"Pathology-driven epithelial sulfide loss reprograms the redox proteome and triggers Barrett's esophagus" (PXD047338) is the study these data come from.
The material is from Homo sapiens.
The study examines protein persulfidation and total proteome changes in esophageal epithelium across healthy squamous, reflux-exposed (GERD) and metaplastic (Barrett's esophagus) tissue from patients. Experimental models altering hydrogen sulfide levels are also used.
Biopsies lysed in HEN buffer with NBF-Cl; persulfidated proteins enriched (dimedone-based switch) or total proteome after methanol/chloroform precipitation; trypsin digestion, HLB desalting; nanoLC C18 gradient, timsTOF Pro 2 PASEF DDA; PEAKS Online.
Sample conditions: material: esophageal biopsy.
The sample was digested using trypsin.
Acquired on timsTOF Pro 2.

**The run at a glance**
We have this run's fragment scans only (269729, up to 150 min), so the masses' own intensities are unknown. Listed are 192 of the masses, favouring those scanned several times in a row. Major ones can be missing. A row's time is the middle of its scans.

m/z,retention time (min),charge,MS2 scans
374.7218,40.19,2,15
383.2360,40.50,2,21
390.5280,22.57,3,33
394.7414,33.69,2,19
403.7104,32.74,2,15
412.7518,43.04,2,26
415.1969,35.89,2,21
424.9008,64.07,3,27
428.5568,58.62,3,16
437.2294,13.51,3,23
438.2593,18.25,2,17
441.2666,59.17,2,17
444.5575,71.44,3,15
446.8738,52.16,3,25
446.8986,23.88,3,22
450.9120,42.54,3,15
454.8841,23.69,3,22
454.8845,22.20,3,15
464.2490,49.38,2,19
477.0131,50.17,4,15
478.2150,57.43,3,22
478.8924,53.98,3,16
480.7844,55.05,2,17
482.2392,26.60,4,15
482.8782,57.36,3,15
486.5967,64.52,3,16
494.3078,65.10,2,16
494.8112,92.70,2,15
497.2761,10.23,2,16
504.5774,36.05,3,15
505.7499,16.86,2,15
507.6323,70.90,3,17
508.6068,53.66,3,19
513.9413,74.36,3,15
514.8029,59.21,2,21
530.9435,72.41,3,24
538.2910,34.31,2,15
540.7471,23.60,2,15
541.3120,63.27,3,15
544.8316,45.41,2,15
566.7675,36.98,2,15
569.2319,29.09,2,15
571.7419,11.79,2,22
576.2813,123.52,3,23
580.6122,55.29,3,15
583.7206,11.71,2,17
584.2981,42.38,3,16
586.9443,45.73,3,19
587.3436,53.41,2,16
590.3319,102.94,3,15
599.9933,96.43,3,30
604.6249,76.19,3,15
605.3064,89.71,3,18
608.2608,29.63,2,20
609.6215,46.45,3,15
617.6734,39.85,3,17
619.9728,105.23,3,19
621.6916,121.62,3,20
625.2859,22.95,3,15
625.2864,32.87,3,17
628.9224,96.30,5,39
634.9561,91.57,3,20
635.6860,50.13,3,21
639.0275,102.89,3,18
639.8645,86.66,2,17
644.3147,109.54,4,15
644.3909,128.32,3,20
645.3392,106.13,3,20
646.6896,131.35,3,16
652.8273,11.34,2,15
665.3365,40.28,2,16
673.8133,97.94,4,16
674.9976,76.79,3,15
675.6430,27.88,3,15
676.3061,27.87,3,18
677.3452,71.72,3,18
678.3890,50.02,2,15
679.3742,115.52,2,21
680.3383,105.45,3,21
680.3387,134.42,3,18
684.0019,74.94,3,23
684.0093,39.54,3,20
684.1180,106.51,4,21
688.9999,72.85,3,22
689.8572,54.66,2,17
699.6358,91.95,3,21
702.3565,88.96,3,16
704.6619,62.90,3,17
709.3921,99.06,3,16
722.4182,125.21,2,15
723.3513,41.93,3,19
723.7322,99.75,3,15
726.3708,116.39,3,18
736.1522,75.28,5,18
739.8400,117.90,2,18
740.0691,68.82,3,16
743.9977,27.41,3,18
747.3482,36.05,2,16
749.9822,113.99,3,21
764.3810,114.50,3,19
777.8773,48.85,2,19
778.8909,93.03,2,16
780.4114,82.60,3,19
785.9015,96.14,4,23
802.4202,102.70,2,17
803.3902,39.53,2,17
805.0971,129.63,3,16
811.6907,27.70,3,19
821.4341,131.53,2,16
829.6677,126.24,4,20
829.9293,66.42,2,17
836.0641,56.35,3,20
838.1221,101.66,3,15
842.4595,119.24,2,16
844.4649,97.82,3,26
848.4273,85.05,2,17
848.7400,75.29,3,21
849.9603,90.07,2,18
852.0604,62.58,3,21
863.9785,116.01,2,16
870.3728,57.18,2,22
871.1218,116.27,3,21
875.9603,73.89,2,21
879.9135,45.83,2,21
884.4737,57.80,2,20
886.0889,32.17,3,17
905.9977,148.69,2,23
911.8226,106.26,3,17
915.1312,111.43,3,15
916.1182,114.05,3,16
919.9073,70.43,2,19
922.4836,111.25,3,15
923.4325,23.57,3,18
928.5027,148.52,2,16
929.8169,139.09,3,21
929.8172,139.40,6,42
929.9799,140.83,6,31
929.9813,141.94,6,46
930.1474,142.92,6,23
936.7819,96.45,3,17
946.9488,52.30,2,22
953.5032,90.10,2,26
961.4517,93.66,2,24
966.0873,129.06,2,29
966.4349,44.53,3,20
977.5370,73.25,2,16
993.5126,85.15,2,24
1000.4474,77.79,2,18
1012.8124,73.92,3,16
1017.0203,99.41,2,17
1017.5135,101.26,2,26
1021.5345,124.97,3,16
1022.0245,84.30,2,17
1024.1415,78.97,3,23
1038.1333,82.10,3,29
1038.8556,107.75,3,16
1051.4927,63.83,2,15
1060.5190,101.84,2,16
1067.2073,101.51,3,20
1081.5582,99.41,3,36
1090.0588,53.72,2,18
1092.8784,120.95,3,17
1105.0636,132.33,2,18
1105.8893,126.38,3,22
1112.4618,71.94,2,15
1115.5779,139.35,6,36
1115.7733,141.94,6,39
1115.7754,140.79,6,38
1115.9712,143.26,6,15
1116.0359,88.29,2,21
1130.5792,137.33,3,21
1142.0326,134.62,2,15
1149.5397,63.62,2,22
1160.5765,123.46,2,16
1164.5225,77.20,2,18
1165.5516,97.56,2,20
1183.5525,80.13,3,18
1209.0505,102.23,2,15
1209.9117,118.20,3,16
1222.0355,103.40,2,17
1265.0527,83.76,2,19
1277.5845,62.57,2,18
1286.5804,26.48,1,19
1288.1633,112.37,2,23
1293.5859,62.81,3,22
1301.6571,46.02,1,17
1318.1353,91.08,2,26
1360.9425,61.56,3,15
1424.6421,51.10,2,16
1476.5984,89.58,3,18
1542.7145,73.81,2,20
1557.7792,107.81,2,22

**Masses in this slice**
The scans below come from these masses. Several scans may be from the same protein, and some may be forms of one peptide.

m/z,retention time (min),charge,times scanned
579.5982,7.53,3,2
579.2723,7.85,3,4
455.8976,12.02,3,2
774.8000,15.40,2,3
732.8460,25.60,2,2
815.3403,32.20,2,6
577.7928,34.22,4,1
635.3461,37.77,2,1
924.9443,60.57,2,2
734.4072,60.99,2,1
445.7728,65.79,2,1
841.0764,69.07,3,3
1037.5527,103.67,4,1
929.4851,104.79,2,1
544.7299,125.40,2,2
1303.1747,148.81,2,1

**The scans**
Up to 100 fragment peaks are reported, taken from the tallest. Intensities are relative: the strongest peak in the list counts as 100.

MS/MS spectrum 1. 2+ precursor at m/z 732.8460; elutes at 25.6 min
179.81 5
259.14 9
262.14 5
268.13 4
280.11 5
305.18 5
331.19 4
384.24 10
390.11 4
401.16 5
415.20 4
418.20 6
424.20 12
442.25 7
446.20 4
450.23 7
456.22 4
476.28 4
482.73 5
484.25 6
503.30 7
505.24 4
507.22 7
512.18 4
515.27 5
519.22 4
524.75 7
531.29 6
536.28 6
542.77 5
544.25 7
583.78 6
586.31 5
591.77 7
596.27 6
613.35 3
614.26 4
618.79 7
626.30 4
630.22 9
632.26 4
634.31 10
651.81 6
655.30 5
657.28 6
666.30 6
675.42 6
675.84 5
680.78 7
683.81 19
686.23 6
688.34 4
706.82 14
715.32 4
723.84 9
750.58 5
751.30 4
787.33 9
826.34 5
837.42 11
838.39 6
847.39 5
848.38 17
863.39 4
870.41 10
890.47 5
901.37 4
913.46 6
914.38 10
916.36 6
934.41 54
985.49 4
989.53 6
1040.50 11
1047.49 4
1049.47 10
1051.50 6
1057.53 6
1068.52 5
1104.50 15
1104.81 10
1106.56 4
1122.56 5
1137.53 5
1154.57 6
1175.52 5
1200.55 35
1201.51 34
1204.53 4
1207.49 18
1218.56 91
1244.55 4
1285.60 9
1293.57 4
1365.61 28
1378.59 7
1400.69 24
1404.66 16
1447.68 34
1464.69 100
Top hit: VFNGLSNM[Oxidation]GSHTGK
Match confidence: 99%
Ion assignments: y_3 = 305.18 | b_4 = 418.20 | y_4 = 442.25 | a_5 = 503.30 | b_5 = 531.29 | y_11-NH3++ = 544.25 | y_7-H2O = 715.32 | precursor-H2O++ = 723.84 | y_8 = 847.39 | y_9-CH4SO = 870.41 | y_9 = 934.41 | y_10 = 1047.49 | y_11 = 1104.50 | y_12-H2O = 1200.55 | y_12-NH3 = 1201.51 | y_12 = 1218.56 | b_12-NH3 = 1244.55 | y_13 = 1365.61 | precursor = 1464.69

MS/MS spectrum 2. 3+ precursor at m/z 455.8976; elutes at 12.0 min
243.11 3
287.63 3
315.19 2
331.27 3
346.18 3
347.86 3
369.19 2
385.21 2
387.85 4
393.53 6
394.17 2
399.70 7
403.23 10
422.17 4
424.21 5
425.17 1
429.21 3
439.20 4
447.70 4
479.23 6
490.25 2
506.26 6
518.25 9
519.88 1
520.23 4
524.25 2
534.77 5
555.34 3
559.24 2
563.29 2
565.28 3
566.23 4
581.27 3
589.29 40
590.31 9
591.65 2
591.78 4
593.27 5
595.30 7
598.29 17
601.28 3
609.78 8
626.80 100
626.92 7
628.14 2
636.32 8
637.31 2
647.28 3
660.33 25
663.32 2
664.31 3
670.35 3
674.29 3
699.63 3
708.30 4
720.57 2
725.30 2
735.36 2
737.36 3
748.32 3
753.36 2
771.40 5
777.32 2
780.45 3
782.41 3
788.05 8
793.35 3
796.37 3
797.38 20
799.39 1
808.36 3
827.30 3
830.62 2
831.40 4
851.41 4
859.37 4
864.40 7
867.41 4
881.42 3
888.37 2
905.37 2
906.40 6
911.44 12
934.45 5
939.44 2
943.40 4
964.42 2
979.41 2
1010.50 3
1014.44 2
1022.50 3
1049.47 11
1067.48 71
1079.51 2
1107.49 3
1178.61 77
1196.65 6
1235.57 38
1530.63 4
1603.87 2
Top hit: LGQGVNHAADQAGK
Match confidence: 99%
Ion assignments: int. GQG = 243.11 | y_4 = 403.23 | y_9-NH3++ = 447.70 | y_5 = 518.25 | y_6 = 589.29 | y_12++ = 598.29 | b_13-H2O++ = 601.28 | y_13++ = 626.80 | y_7 = 660.33 | y_8 = 797.38 | b_9-NH3 = 831.40 | y_9 = 911.44 | y_10 = 1010.50 | y_13-NH3 = 1235.57

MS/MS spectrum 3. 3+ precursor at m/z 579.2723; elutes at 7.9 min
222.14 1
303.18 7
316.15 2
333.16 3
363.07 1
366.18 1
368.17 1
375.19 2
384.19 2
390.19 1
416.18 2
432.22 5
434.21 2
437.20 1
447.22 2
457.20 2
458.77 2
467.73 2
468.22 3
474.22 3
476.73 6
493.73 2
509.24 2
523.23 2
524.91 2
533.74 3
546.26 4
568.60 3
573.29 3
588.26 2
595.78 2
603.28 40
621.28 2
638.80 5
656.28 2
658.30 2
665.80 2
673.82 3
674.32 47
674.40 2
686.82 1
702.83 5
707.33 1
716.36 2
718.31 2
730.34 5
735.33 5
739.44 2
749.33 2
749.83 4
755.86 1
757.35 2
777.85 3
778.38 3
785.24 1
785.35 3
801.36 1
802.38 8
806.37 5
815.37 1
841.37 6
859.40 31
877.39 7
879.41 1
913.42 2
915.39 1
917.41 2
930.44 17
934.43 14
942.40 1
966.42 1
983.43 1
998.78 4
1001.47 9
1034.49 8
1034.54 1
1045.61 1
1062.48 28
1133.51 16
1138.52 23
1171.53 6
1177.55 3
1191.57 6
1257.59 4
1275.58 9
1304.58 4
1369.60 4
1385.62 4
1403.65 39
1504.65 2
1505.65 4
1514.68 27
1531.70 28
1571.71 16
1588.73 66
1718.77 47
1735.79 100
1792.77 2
Top hit: FGQGAHHAAGQAGNEAGR
Match confidence: 99%
Ion assignments: y_3 = 303.18 | b_3 = 333.16 | b_7++ = 368.17 | y_4 = 432.22 | y_10-NH3++ = 457.20 | b_10++ = 467.73 | b_11-NH3++ = 523.23 | y_5 = 546.26 | b_13++ = 595.78 | y_6 = 603.28 | y_14++ = 673.82 | y_7 = 674.32 | b_7-NH3 = 718.31 | b_7 = 735.33 | y_16-H2O++ = 757.35 | y_8-NH3 = 785.35 | y_8 = 802.38 | b_8 = 806.37 | y_9 = 859.40 | b_9 = 877.39 | y_10-NH3 = 913.42 | b_10-NH3 = 917.41 | y_10 = 930.44 | b_10 = 934.43 | y_11 = 1001.47 | a_11 = 1034.49 | b_11 = 1062.48 | b_12 = 1133.51 | y_12 = 1138.52 | y_13-H2O = 1257.59 | y_13 = 1275.58 | b_14 = 1304.58 | y_15-H2O = 1385.62 | y_15 = 1403.65 | b_16 = 1504.65 | b_16 iso1 = 1505.65 | y_16-NH3 = 1514.68 | y_16 = 1531.70 | y_17-NH3 = 1571.71 | y_17 = 1588.73 | precursor = 1735.79

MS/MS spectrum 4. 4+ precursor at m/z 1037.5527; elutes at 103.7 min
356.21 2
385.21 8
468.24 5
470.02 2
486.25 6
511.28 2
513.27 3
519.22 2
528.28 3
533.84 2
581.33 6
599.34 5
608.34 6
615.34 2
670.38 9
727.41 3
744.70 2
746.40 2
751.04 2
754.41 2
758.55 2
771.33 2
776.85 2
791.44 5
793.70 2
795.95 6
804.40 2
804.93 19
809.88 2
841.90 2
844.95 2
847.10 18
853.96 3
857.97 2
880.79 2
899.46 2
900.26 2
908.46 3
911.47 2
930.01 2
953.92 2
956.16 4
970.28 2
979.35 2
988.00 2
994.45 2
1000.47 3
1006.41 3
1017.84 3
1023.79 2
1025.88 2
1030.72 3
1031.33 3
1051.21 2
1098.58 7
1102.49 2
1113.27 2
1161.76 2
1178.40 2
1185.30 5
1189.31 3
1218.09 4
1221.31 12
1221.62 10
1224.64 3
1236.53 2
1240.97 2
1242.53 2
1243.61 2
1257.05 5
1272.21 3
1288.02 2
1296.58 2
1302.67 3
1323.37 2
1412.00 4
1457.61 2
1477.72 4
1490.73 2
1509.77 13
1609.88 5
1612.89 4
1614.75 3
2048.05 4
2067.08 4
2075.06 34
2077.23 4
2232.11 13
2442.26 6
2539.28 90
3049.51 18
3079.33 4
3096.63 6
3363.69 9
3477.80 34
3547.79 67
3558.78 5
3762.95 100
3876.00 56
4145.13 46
Top hit: DGVLTLANNVTPAKDVPPLSETEATPVPIKDM[Oxidation]EIAQTQK
Match confidence: 90%
Ion assignments: b_4 = 385.21 | b_5-H2O = 468.24 | b_5 = 486.25 | b_6-H2O = 581.33 | b_6 = 599.34 | int. PAKDVP = 608.34 | b_7 = 670.38 | y_20+++ = 744.70 | b_15-H2O++ = 746.40 | b_16++ = 804.93 | b_17-NH3++ = 844.95 | y_23+++ = 847.10 | y_15++ = 857.97 | b_11 = 1098.58 | y_34+++ = 1221.31 | y_22++ = 1221.62 | y_11-H2O = 1302.67 | b_15 = 1509.77 | y_20 = 2232.11 | y_22 = 2442.26 | y_23 = 2539.28 | y_31 = 3363.69 | y_32 = 3477.80 | y_35 = 3762.95 | y_36 = 3876.00

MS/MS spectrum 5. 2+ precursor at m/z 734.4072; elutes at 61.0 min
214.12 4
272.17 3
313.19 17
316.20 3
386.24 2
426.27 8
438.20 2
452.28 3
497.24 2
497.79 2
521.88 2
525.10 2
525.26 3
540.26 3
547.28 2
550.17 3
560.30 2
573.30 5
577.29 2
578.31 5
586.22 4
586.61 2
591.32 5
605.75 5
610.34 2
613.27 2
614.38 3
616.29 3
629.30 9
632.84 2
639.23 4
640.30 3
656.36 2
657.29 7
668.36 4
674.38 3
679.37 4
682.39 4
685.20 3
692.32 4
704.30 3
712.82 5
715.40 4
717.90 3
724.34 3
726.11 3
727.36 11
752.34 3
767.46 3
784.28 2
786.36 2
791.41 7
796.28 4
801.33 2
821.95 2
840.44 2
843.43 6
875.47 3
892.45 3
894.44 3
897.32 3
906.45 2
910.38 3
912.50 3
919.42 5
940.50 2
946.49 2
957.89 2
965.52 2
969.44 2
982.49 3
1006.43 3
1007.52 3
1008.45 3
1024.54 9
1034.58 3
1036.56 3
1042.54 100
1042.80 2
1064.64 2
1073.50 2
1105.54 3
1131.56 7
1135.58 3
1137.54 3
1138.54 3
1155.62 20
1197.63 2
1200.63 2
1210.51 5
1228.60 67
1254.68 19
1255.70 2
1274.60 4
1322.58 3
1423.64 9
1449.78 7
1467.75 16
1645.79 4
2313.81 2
Top hit: NVVLPTETEVAPAK
Match confidence: 90%
Ion assignments: b_2 = 214.12 | b_3 = 313.19 | y_4 = 386.24 | b_4 = 426.27 | y_11++ = 578.31 | y_7 = 715.40 | y_10-H2O = 1024.54 | y_10 = 1042.54 | b_11-H2O = 1135.58 | y_11 = 1155.62 | y_12 = 1254.68

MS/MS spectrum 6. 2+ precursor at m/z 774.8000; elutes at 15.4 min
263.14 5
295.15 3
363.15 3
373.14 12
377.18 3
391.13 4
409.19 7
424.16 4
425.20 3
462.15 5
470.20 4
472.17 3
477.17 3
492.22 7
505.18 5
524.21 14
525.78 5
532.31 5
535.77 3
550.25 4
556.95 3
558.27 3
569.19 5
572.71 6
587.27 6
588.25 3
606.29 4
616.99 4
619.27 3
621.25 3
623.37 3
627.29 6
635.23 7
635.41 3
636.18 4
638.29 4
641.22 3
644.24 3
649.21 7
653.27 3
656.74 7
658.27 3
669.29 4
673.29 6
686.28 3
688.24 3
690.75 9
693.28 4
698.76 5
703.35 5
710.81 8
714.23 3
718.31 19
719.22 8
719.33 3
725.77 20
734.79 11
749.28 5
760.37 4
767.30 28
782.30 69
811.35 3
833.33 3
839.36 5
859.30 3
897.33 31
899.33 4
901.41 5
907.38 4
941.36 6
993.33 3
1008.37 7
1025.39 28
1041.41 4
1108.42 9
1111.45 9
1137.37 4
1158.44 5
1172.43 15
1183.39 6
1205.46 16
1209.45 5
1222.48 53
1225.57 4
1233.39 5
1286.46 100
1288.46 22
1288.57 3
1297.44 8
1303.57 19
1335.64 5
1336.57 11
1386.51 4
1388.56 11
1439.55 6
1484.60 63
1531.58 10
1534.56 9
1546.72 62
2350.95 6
Top hit: YVNM[Oxidation]QDPEM[Dioxidation]DMK
Match confidence: 60%
Other candidates: YVNM[Oxidation]QDPEMDM[Dioxidation]K 30%
Ion assignments (top candidate): b_2 = 263.14 | b_3 = 377.18 | int. M[Oxidation]QD = 391.13 | b_4 = 524.21 | y_10-NH3++ = 635.23 | y_11++ = 693.28 | b_6-H2O = 749.28 | b_6 = 767.30 | y_6 = 782.30 | y_7 = 897.33 | y_8-NH3 = 1008.37 | y_8 = 1025.39 | y_9-CH4SO = 1108.42 | y_9 = 1172.43 | y_10 = 1286.46

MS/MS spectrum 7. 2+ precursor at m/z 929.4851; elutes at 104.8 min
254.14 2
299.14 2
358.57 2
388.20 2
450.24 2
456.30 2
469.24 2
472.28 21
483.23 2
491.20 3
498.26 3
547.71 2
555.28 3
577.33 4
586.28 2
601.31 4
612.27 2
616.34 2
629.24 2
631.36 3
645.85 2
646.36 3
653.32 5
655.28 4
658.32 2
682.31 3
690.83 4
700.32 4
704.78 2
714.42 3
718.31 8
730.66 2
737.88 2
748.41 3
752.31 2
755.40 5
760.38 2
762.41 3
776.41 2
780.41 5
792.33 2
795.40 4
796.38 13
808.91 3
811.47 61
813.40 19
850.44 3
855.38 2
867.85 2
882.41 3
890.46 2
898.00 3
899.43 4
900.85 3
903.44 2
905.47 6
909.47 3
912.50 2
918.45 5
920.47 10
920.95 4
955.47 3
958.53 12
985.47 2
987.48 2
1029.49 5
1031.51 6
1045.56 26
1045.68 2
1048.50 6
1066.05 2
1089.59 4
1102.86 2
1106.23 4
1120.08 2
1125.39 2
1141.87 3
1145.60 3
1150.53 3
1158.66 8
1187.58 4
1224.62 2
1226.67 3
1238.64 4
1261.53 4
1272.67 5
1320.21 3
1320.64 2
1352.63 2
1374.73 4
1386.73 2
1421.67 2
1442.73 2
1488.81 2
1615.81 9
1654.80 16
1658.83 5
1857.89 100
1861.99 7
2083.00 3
Top hit: SLAEANNLSFPLEPLSR
Match confidence: 99%
Ion assignments: b_3-H2O = 254.14 | y_4 = 472.28 | b_6 = 586.28 | b_7-H2O = 682.31 | b_7 = 700.32 | y_6 = 714.42 | b_8-H2O = 795.40 | b_8-NH3 = 796.38 | y_7 = 811.47 | b_8 = 813.40 | b_9-H2O = 882.41 | precursor-H2O++ = 920.47 | precursor-NH3++ = 920.95 | y_8 = 958.53 | b_10-H2O = 1029.49 | y_9 = 1045.56 | y_10 = 1158.66 | y_11 = 1272.67 | y_12 = 1386.73

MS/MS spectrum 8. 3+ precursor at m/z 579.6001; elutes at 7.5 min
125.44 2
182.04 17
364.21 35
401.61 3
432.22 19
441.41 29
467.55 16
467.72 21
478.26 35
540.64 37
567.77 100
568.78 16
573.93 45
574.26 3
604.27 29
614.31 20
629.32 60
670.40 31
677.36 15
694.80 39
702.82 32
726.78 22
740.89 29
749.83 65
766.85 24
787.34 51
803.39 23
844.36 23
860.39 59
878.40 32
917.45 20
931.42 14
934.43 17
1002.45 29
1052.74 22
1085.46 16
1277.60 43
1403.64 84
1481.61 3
Relative to scan 3, the neutral mass is about 0.98 Da heavier. Recurring here: scan 3's b_10, b_10++ and y_4. Shifted by that mass: that scan's y_6 to 604.27, y_9 to 860.39, y_10 to 931.42, y_11 to 1002.45.
Top hit: FGQGAHHAAGQAGN[Deamidated]EAGR
Match confidence: 90%
Ion assignments: y_4 = 432.22 | b_10++ = 467.72 | precursor-NH3+++ = 573.93 | y_6 = 604.27 | y_15++ = 702.82 | y_16++ = 766.85 | y_9 = 860.39 | y_10 = 931.42 | b_10 = 934.43 | y_11 = 1002.45

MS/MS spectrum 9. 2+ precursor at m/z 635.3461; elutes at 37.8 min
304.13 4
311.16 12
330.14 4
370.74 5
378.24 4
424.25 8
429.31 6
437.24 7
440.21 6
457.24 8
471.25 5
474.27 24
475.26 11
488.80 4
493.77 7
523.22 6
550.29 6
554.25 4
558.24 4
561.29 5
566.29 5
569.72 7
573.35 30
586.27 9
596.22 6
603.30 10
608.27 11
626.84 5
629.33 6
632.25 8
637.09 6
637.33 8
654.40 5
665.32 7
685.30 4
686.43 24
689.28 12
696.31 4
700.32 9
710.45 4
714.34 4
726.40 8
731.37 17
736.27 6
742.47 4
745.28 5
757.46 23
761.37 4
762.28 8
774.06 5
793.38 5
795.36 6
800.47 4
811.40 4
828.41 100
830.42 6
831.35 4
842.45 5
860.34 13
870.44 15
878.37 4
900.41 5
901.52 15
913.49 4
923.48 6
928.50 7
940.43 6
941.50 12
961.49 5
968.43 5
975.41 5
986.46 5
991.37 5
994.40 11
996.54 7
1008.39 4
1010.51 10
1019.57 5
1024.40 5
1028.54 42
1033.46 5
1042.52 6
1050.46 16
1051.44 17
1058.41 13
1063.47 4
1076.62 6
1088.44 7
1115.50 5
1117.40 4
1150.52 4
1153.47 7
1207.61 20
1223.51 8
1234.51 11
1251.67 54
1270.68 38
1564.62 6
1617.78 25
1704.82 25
Top hit: QLSLPQQEAQK
Match confidence: 99%
Ion assignments: b_4-H2O = 424.25 | y_4-H2O = 457.24 | y_8++ = 471.25 | y_4 = 475.26 | int. PQQEA = 554.25 | y_5-NH3 = 586.27 | y_5 = 603.30 | precursor-NH3++ = 626.84 | y_6-NH3 = 714.34 | y_6 = 731.37 | y_7-NH3 = 811.40 | y_7 = 828.41 | y_8-H2O = 923.48 | y_8 = 941.50 | y_9-H2O = 1010.51 | y_9 = 1028.54

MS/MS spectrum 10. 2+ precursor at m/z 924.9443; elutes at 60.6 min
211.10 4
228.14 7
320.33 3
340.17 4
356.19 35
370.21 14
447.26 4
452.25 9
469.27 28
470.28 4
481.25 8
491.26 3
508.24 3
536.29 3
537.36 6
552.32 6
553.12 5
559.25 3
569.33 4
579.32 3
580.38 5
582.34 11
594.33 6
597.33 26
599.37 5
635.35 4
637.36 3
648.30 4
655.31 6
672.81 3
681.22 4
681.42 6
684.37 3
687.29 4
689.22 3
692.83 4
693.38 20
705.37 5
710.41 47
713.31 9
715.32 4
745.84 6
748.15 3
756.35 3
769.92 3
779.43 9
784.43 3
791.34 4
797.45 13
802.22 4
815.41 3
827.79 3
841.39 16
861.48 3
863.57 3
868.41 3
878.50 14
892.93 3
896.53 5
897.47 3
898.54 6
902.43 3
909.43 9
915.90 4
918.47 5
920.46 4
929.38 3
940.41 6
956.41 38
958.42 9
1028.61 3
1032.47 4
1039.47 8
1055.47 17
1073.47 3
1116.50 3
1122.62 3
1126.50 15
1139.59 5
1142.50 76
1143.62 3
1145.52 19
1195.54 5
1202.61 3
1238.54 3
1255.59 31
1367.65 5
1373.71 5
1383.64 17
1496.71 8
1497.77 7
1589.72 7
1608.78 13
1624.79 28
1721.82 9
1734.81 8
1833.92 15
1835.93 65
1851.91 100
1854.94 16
Top hit: no confident match

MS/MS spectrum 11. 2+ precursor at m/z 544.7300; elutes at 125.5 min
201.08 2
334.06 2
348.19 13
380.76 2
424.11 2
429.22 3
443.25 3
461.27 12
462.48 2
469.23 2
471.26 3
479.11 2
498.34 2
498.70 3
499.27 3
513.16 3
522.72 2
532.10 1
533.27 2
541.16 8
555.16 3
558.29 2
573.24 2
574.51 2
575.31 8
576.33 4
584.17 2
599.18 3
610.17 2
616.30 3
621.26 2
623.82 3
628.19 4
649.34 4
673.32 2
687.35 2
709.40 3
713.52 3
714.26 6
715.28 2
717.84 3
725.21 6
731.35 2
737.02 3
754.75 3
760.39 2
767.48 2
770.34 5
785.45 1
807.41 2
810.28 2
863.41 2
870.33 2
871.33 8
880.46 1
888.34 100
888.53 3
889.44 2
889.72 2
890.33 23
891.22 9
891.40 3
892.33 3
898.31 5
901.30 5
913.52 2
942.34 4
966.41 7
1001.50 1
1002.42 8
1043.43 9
Top hit: M[Oxidation]MMMSLNSK
Match confidence: 30%
Other candidates: MMM[Oxidation]MSLNSK 20%; MMMM[Oxidation]SLNSK 20%; MM[Oxidation]MMSLNSK 10%
Ion assignments (top candidate): y_3 = 348.19 | y_4 = 461.27 | b_4 = 541.16 | b_5 = 628.19

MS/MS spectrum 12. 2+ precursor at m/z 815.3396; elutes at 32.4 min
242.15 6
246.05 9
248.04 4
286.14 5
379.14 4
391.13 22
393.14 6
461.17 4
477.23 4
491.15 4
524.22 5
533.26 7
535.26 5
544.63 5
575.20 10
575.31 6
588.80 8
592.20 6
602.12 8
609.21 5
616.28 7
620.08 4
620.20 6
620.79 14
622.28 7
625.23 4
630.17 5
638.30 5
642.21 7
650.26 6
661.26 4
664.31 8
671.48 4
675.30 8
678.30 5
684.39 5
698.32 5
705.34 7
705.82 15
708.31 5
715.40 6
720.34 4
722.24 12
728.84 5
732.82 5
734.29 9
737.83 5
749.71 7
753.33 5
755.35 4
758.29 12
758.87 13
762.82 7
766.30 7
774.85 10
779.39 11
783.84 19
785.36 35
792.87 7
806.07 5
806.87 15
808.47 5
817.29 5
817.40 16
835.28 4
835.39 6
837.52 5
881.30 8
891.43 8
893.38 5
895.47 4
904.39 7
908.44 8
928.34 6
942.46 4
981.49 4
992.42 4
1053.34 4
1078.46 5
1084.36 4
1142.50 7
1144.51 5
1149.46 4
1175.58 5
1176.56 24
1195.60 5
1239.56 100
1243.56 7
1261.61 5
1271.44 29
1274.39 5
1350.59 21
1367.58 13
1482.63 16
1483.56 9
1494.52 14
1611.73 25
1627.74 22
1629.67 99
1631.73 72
Top hit: DM[Oxidation]QPSMESDM[Dioxidation]ALVK
Match confidence: 20%
Other candidates: DM[Oxidation]QPSM[Dioxidation]ESDMALVK 15%
Ion assignments (top candidate): b_3 = 391.13 | b_5 = 575.20 | y_12-H2O++ = 675.30 | b_7-H2O = 817.29 | b_7 = 835.28 | y_10 = 1142.50 | y_11 = 1239.56 | b_11 = 1271.44 | y_12-NH3 = 1350.59 | b_13 = 1483.56 | precursor = 1629.67

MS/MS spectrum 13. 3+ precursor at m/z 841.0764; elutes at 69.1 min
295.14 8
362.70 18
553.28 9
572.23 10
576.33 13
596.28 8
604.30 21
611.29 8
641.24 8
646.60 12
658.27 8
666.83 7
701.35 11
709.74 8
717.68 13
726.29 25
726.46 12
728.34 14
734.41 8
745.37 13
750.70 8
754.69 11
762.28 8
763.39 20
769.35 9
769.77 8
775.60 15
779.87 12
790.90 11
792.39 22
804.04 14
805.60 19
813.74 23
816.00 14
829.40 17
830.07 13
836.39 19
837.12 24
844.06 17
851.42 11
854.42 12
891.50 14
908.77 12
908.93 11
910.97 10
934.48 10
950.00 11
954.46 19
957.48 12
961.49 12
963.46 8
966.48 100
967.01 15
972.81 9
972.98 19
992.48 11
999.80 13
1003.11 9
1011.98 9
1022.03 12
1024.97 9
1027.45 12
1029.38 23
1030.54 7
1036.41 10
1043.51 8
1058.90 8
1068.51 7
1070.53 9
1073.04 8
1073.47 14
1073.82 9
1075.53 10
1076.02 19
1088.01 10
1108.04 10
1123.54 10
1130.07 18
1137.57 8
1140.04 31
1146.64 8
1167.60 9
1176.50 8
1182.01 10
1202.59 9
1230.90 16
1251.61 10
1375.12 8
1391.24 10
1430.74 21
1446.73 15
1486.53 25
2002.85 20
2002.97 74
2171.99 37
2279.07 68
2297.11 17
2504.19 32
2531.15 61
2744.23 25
Top hit: EIEM[Oxidation]ASEERPPAQALEIM[Dioxidation]MGLK
Match confidence: 15%
Other candidates: EIEM[Oxidation]ASEERPPAQALEIMM[Dioxidation]GLK 10%
Ion assignments (top candidate): b_5-H2O = 572.23 | y_5 = 611.29 | b_14-H2O++ = 769.35 | y_7-NH3 = 836.39 | y_17-H2O++ = 957.48 | y_8 = 966.48 | y_19-CH4SO++ = 1043.51 | b_9-H2O = 1073.47 | y_19++ = 1075.53 | y_20-CH4SO++ = 1108.04 | y_20++ = 1140.04 | y_13 = 1430.74 | y_18 = 2002.97 | y_20 = 2279.07

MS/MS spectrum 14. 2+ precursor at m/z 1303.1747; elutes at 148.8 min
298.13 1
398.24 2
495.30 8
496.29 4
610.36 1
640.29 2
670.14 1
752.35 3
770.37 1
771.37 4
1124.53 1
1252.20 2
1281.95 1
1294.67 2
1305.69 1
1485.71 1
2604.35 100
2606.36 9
Top hit: QEGLDGGLPEEVLFGNLDLLPPPGK at M+1
Match confidence: 35%
Other candidates: QEGLDGGLPEEVLFGN[Deamidated]LDLLPPPGK 20%
Ion assignments (top candidate): y_4 = 398.24 | y_5 = 495.30 | b_8-H2O = 752.35 | b_8 = 770.37 | b_8 iso1 = 771.37 | precursor = 2604.35

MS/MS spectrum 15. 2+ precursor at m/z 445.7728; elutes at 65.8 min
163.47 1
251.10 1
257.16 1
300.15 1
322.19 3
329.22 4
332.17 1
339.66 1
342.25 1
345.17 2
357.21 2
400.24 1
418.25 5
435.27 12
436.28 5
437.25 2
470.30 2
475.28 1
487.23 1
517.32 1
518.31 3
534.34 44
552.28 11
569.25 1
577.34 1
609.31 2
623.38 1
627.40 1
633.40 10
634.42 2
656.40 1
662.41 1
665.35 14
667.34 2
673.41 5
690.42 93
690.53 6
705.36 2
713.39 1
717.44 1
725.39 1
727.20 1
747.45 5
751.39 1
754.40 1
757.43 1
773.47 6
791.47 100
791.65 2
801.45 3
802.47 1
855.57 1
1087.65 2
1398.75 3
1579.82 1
Top hit: VTGVVLFR
Match confidence: 99%
Ion assignments: y_2 = 322.19 | a_4 = 329.22 | b_4 = 357.21 | y_3-NH3 = 418.25 | y_3 = 435.27 | y_4 = 534.34 | y_5 = 633.40 | y_6 = 690.42 | y_7-H2O = 773.47 | y_7 = 791.47

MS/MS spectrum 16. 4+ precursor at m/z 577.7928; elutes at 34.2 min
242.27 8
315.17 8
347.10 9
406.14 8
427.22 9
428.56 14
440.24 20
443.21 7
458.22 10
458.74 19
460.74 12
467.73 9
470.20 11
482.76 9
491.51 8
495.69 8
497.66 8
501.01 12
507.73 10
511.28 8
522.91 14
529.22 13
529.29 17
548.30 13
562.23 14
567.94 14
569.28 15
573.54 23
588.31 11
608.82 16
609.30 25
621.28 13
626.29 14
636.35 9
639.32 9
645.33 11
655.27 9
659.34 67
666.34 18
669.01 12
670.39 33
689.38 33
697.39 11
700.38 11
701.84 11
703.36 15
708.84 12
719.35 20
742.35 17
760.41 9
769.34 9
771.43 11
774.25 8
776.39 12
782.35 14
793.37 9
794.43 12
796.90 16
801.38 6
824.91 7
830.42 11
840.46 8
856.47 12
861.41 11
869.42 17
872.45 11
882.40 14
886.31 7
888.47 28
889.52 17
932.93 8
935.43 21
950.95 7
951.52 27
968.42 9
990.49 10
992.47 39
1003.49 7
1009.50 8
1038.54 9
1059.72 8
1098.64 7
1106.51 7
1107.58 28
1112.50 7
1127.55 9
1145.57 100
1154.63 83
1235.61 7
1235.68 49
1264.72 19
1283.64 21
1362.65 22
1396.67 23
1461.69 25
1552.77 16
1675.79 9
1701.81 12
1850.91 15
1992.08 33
Top hit: EAEKLGQGVNHAADQAGKEVEK
Match confidence: 90%
Ion assignments: b_4 = 458.22 | b_12-NH3++ = 609.30 | y_6 = 689.38 | b_14-H2O++ = 701.84 | y_20+++ = 703.36 | y_7 = 760.41 | b_16-H2O++ = 801.38 | y_17++ = 869.42 | y_8 = 888.47 | y_9 = 1003.49 | y_11-H2O = 1127.55 | y_11 = 1145.57 | y_13 = 1396.67 | y_15 = 1552.77 | y_18 = 1850.91

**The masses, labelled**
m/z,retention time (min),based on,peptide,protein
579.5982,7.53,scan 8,FGQGAHHAAGQAGN[Deamidated]EAGR,SBSN
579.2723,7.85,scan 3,FGQGAHHAAGQAGNEAGR,SBSN
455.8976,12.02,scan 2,LGQGVNHAADQAGK,SBSN
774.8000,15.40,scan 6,YVNM[Oxidation]QDPEM[Dioxidation]DMK (site uncertain),NDUFS8
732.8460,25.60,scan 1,VFNGLSNM[Oxidation]GSHTGK,SBSN
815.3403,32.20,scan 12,DM[Oxidation]QPSMESDM[Dioxidation]ALVK (only a guess),"MAP4, if the peptide is right"
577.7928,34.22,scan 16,EAEKLGQGVNHAADQAGKEVEK,SBSN
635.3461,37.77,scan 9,QLSLPQQEAQK,AP2A1
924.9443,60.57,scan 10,unknown,-
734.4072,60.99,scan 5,NVVLPTETEVAPAK,MAP4
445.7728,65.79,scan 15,VTGVVLFR,SOD3
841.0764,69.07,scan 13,EIEM[Oxidation]ASEERPPAQALEIM[Dioxidation]MGLK (only a guess),"MAP4, if the peptide is right"
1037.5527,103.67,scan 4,DGVLTLANNVTPAKDVPPLSETEATPVPIKDM[Oxidation]EIAQTQK,MAP4
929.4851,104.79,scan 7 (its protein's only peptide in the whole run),SLAEANNLSFPLEPLSR,CCNY (rests on one peptide)
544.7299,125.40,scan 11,M[Oxidation]MMMSLNSK (site uncertain),POU4F2
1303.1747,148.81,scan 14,QEGLDGGLPEEVLFGNLDLLPPPGK at M+1 (only a guess),"CCAR2, if the peptide is right"

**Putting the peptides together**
- Scans 1, 2, 3, 8 and 16: 4 peptides of Suprabasin (SBSN, Q6UWP8). These scans cover residues 68-81, 242-259 and 490-511 of its 590 residues.
- Scans 4 and 5: 2 peptides of Microtubule-associated protein 4 (MAP4, P27816). These scans cover residues 333-346 and 561-599 of its 1152 residues. Scans 12 and 13 may belong here too.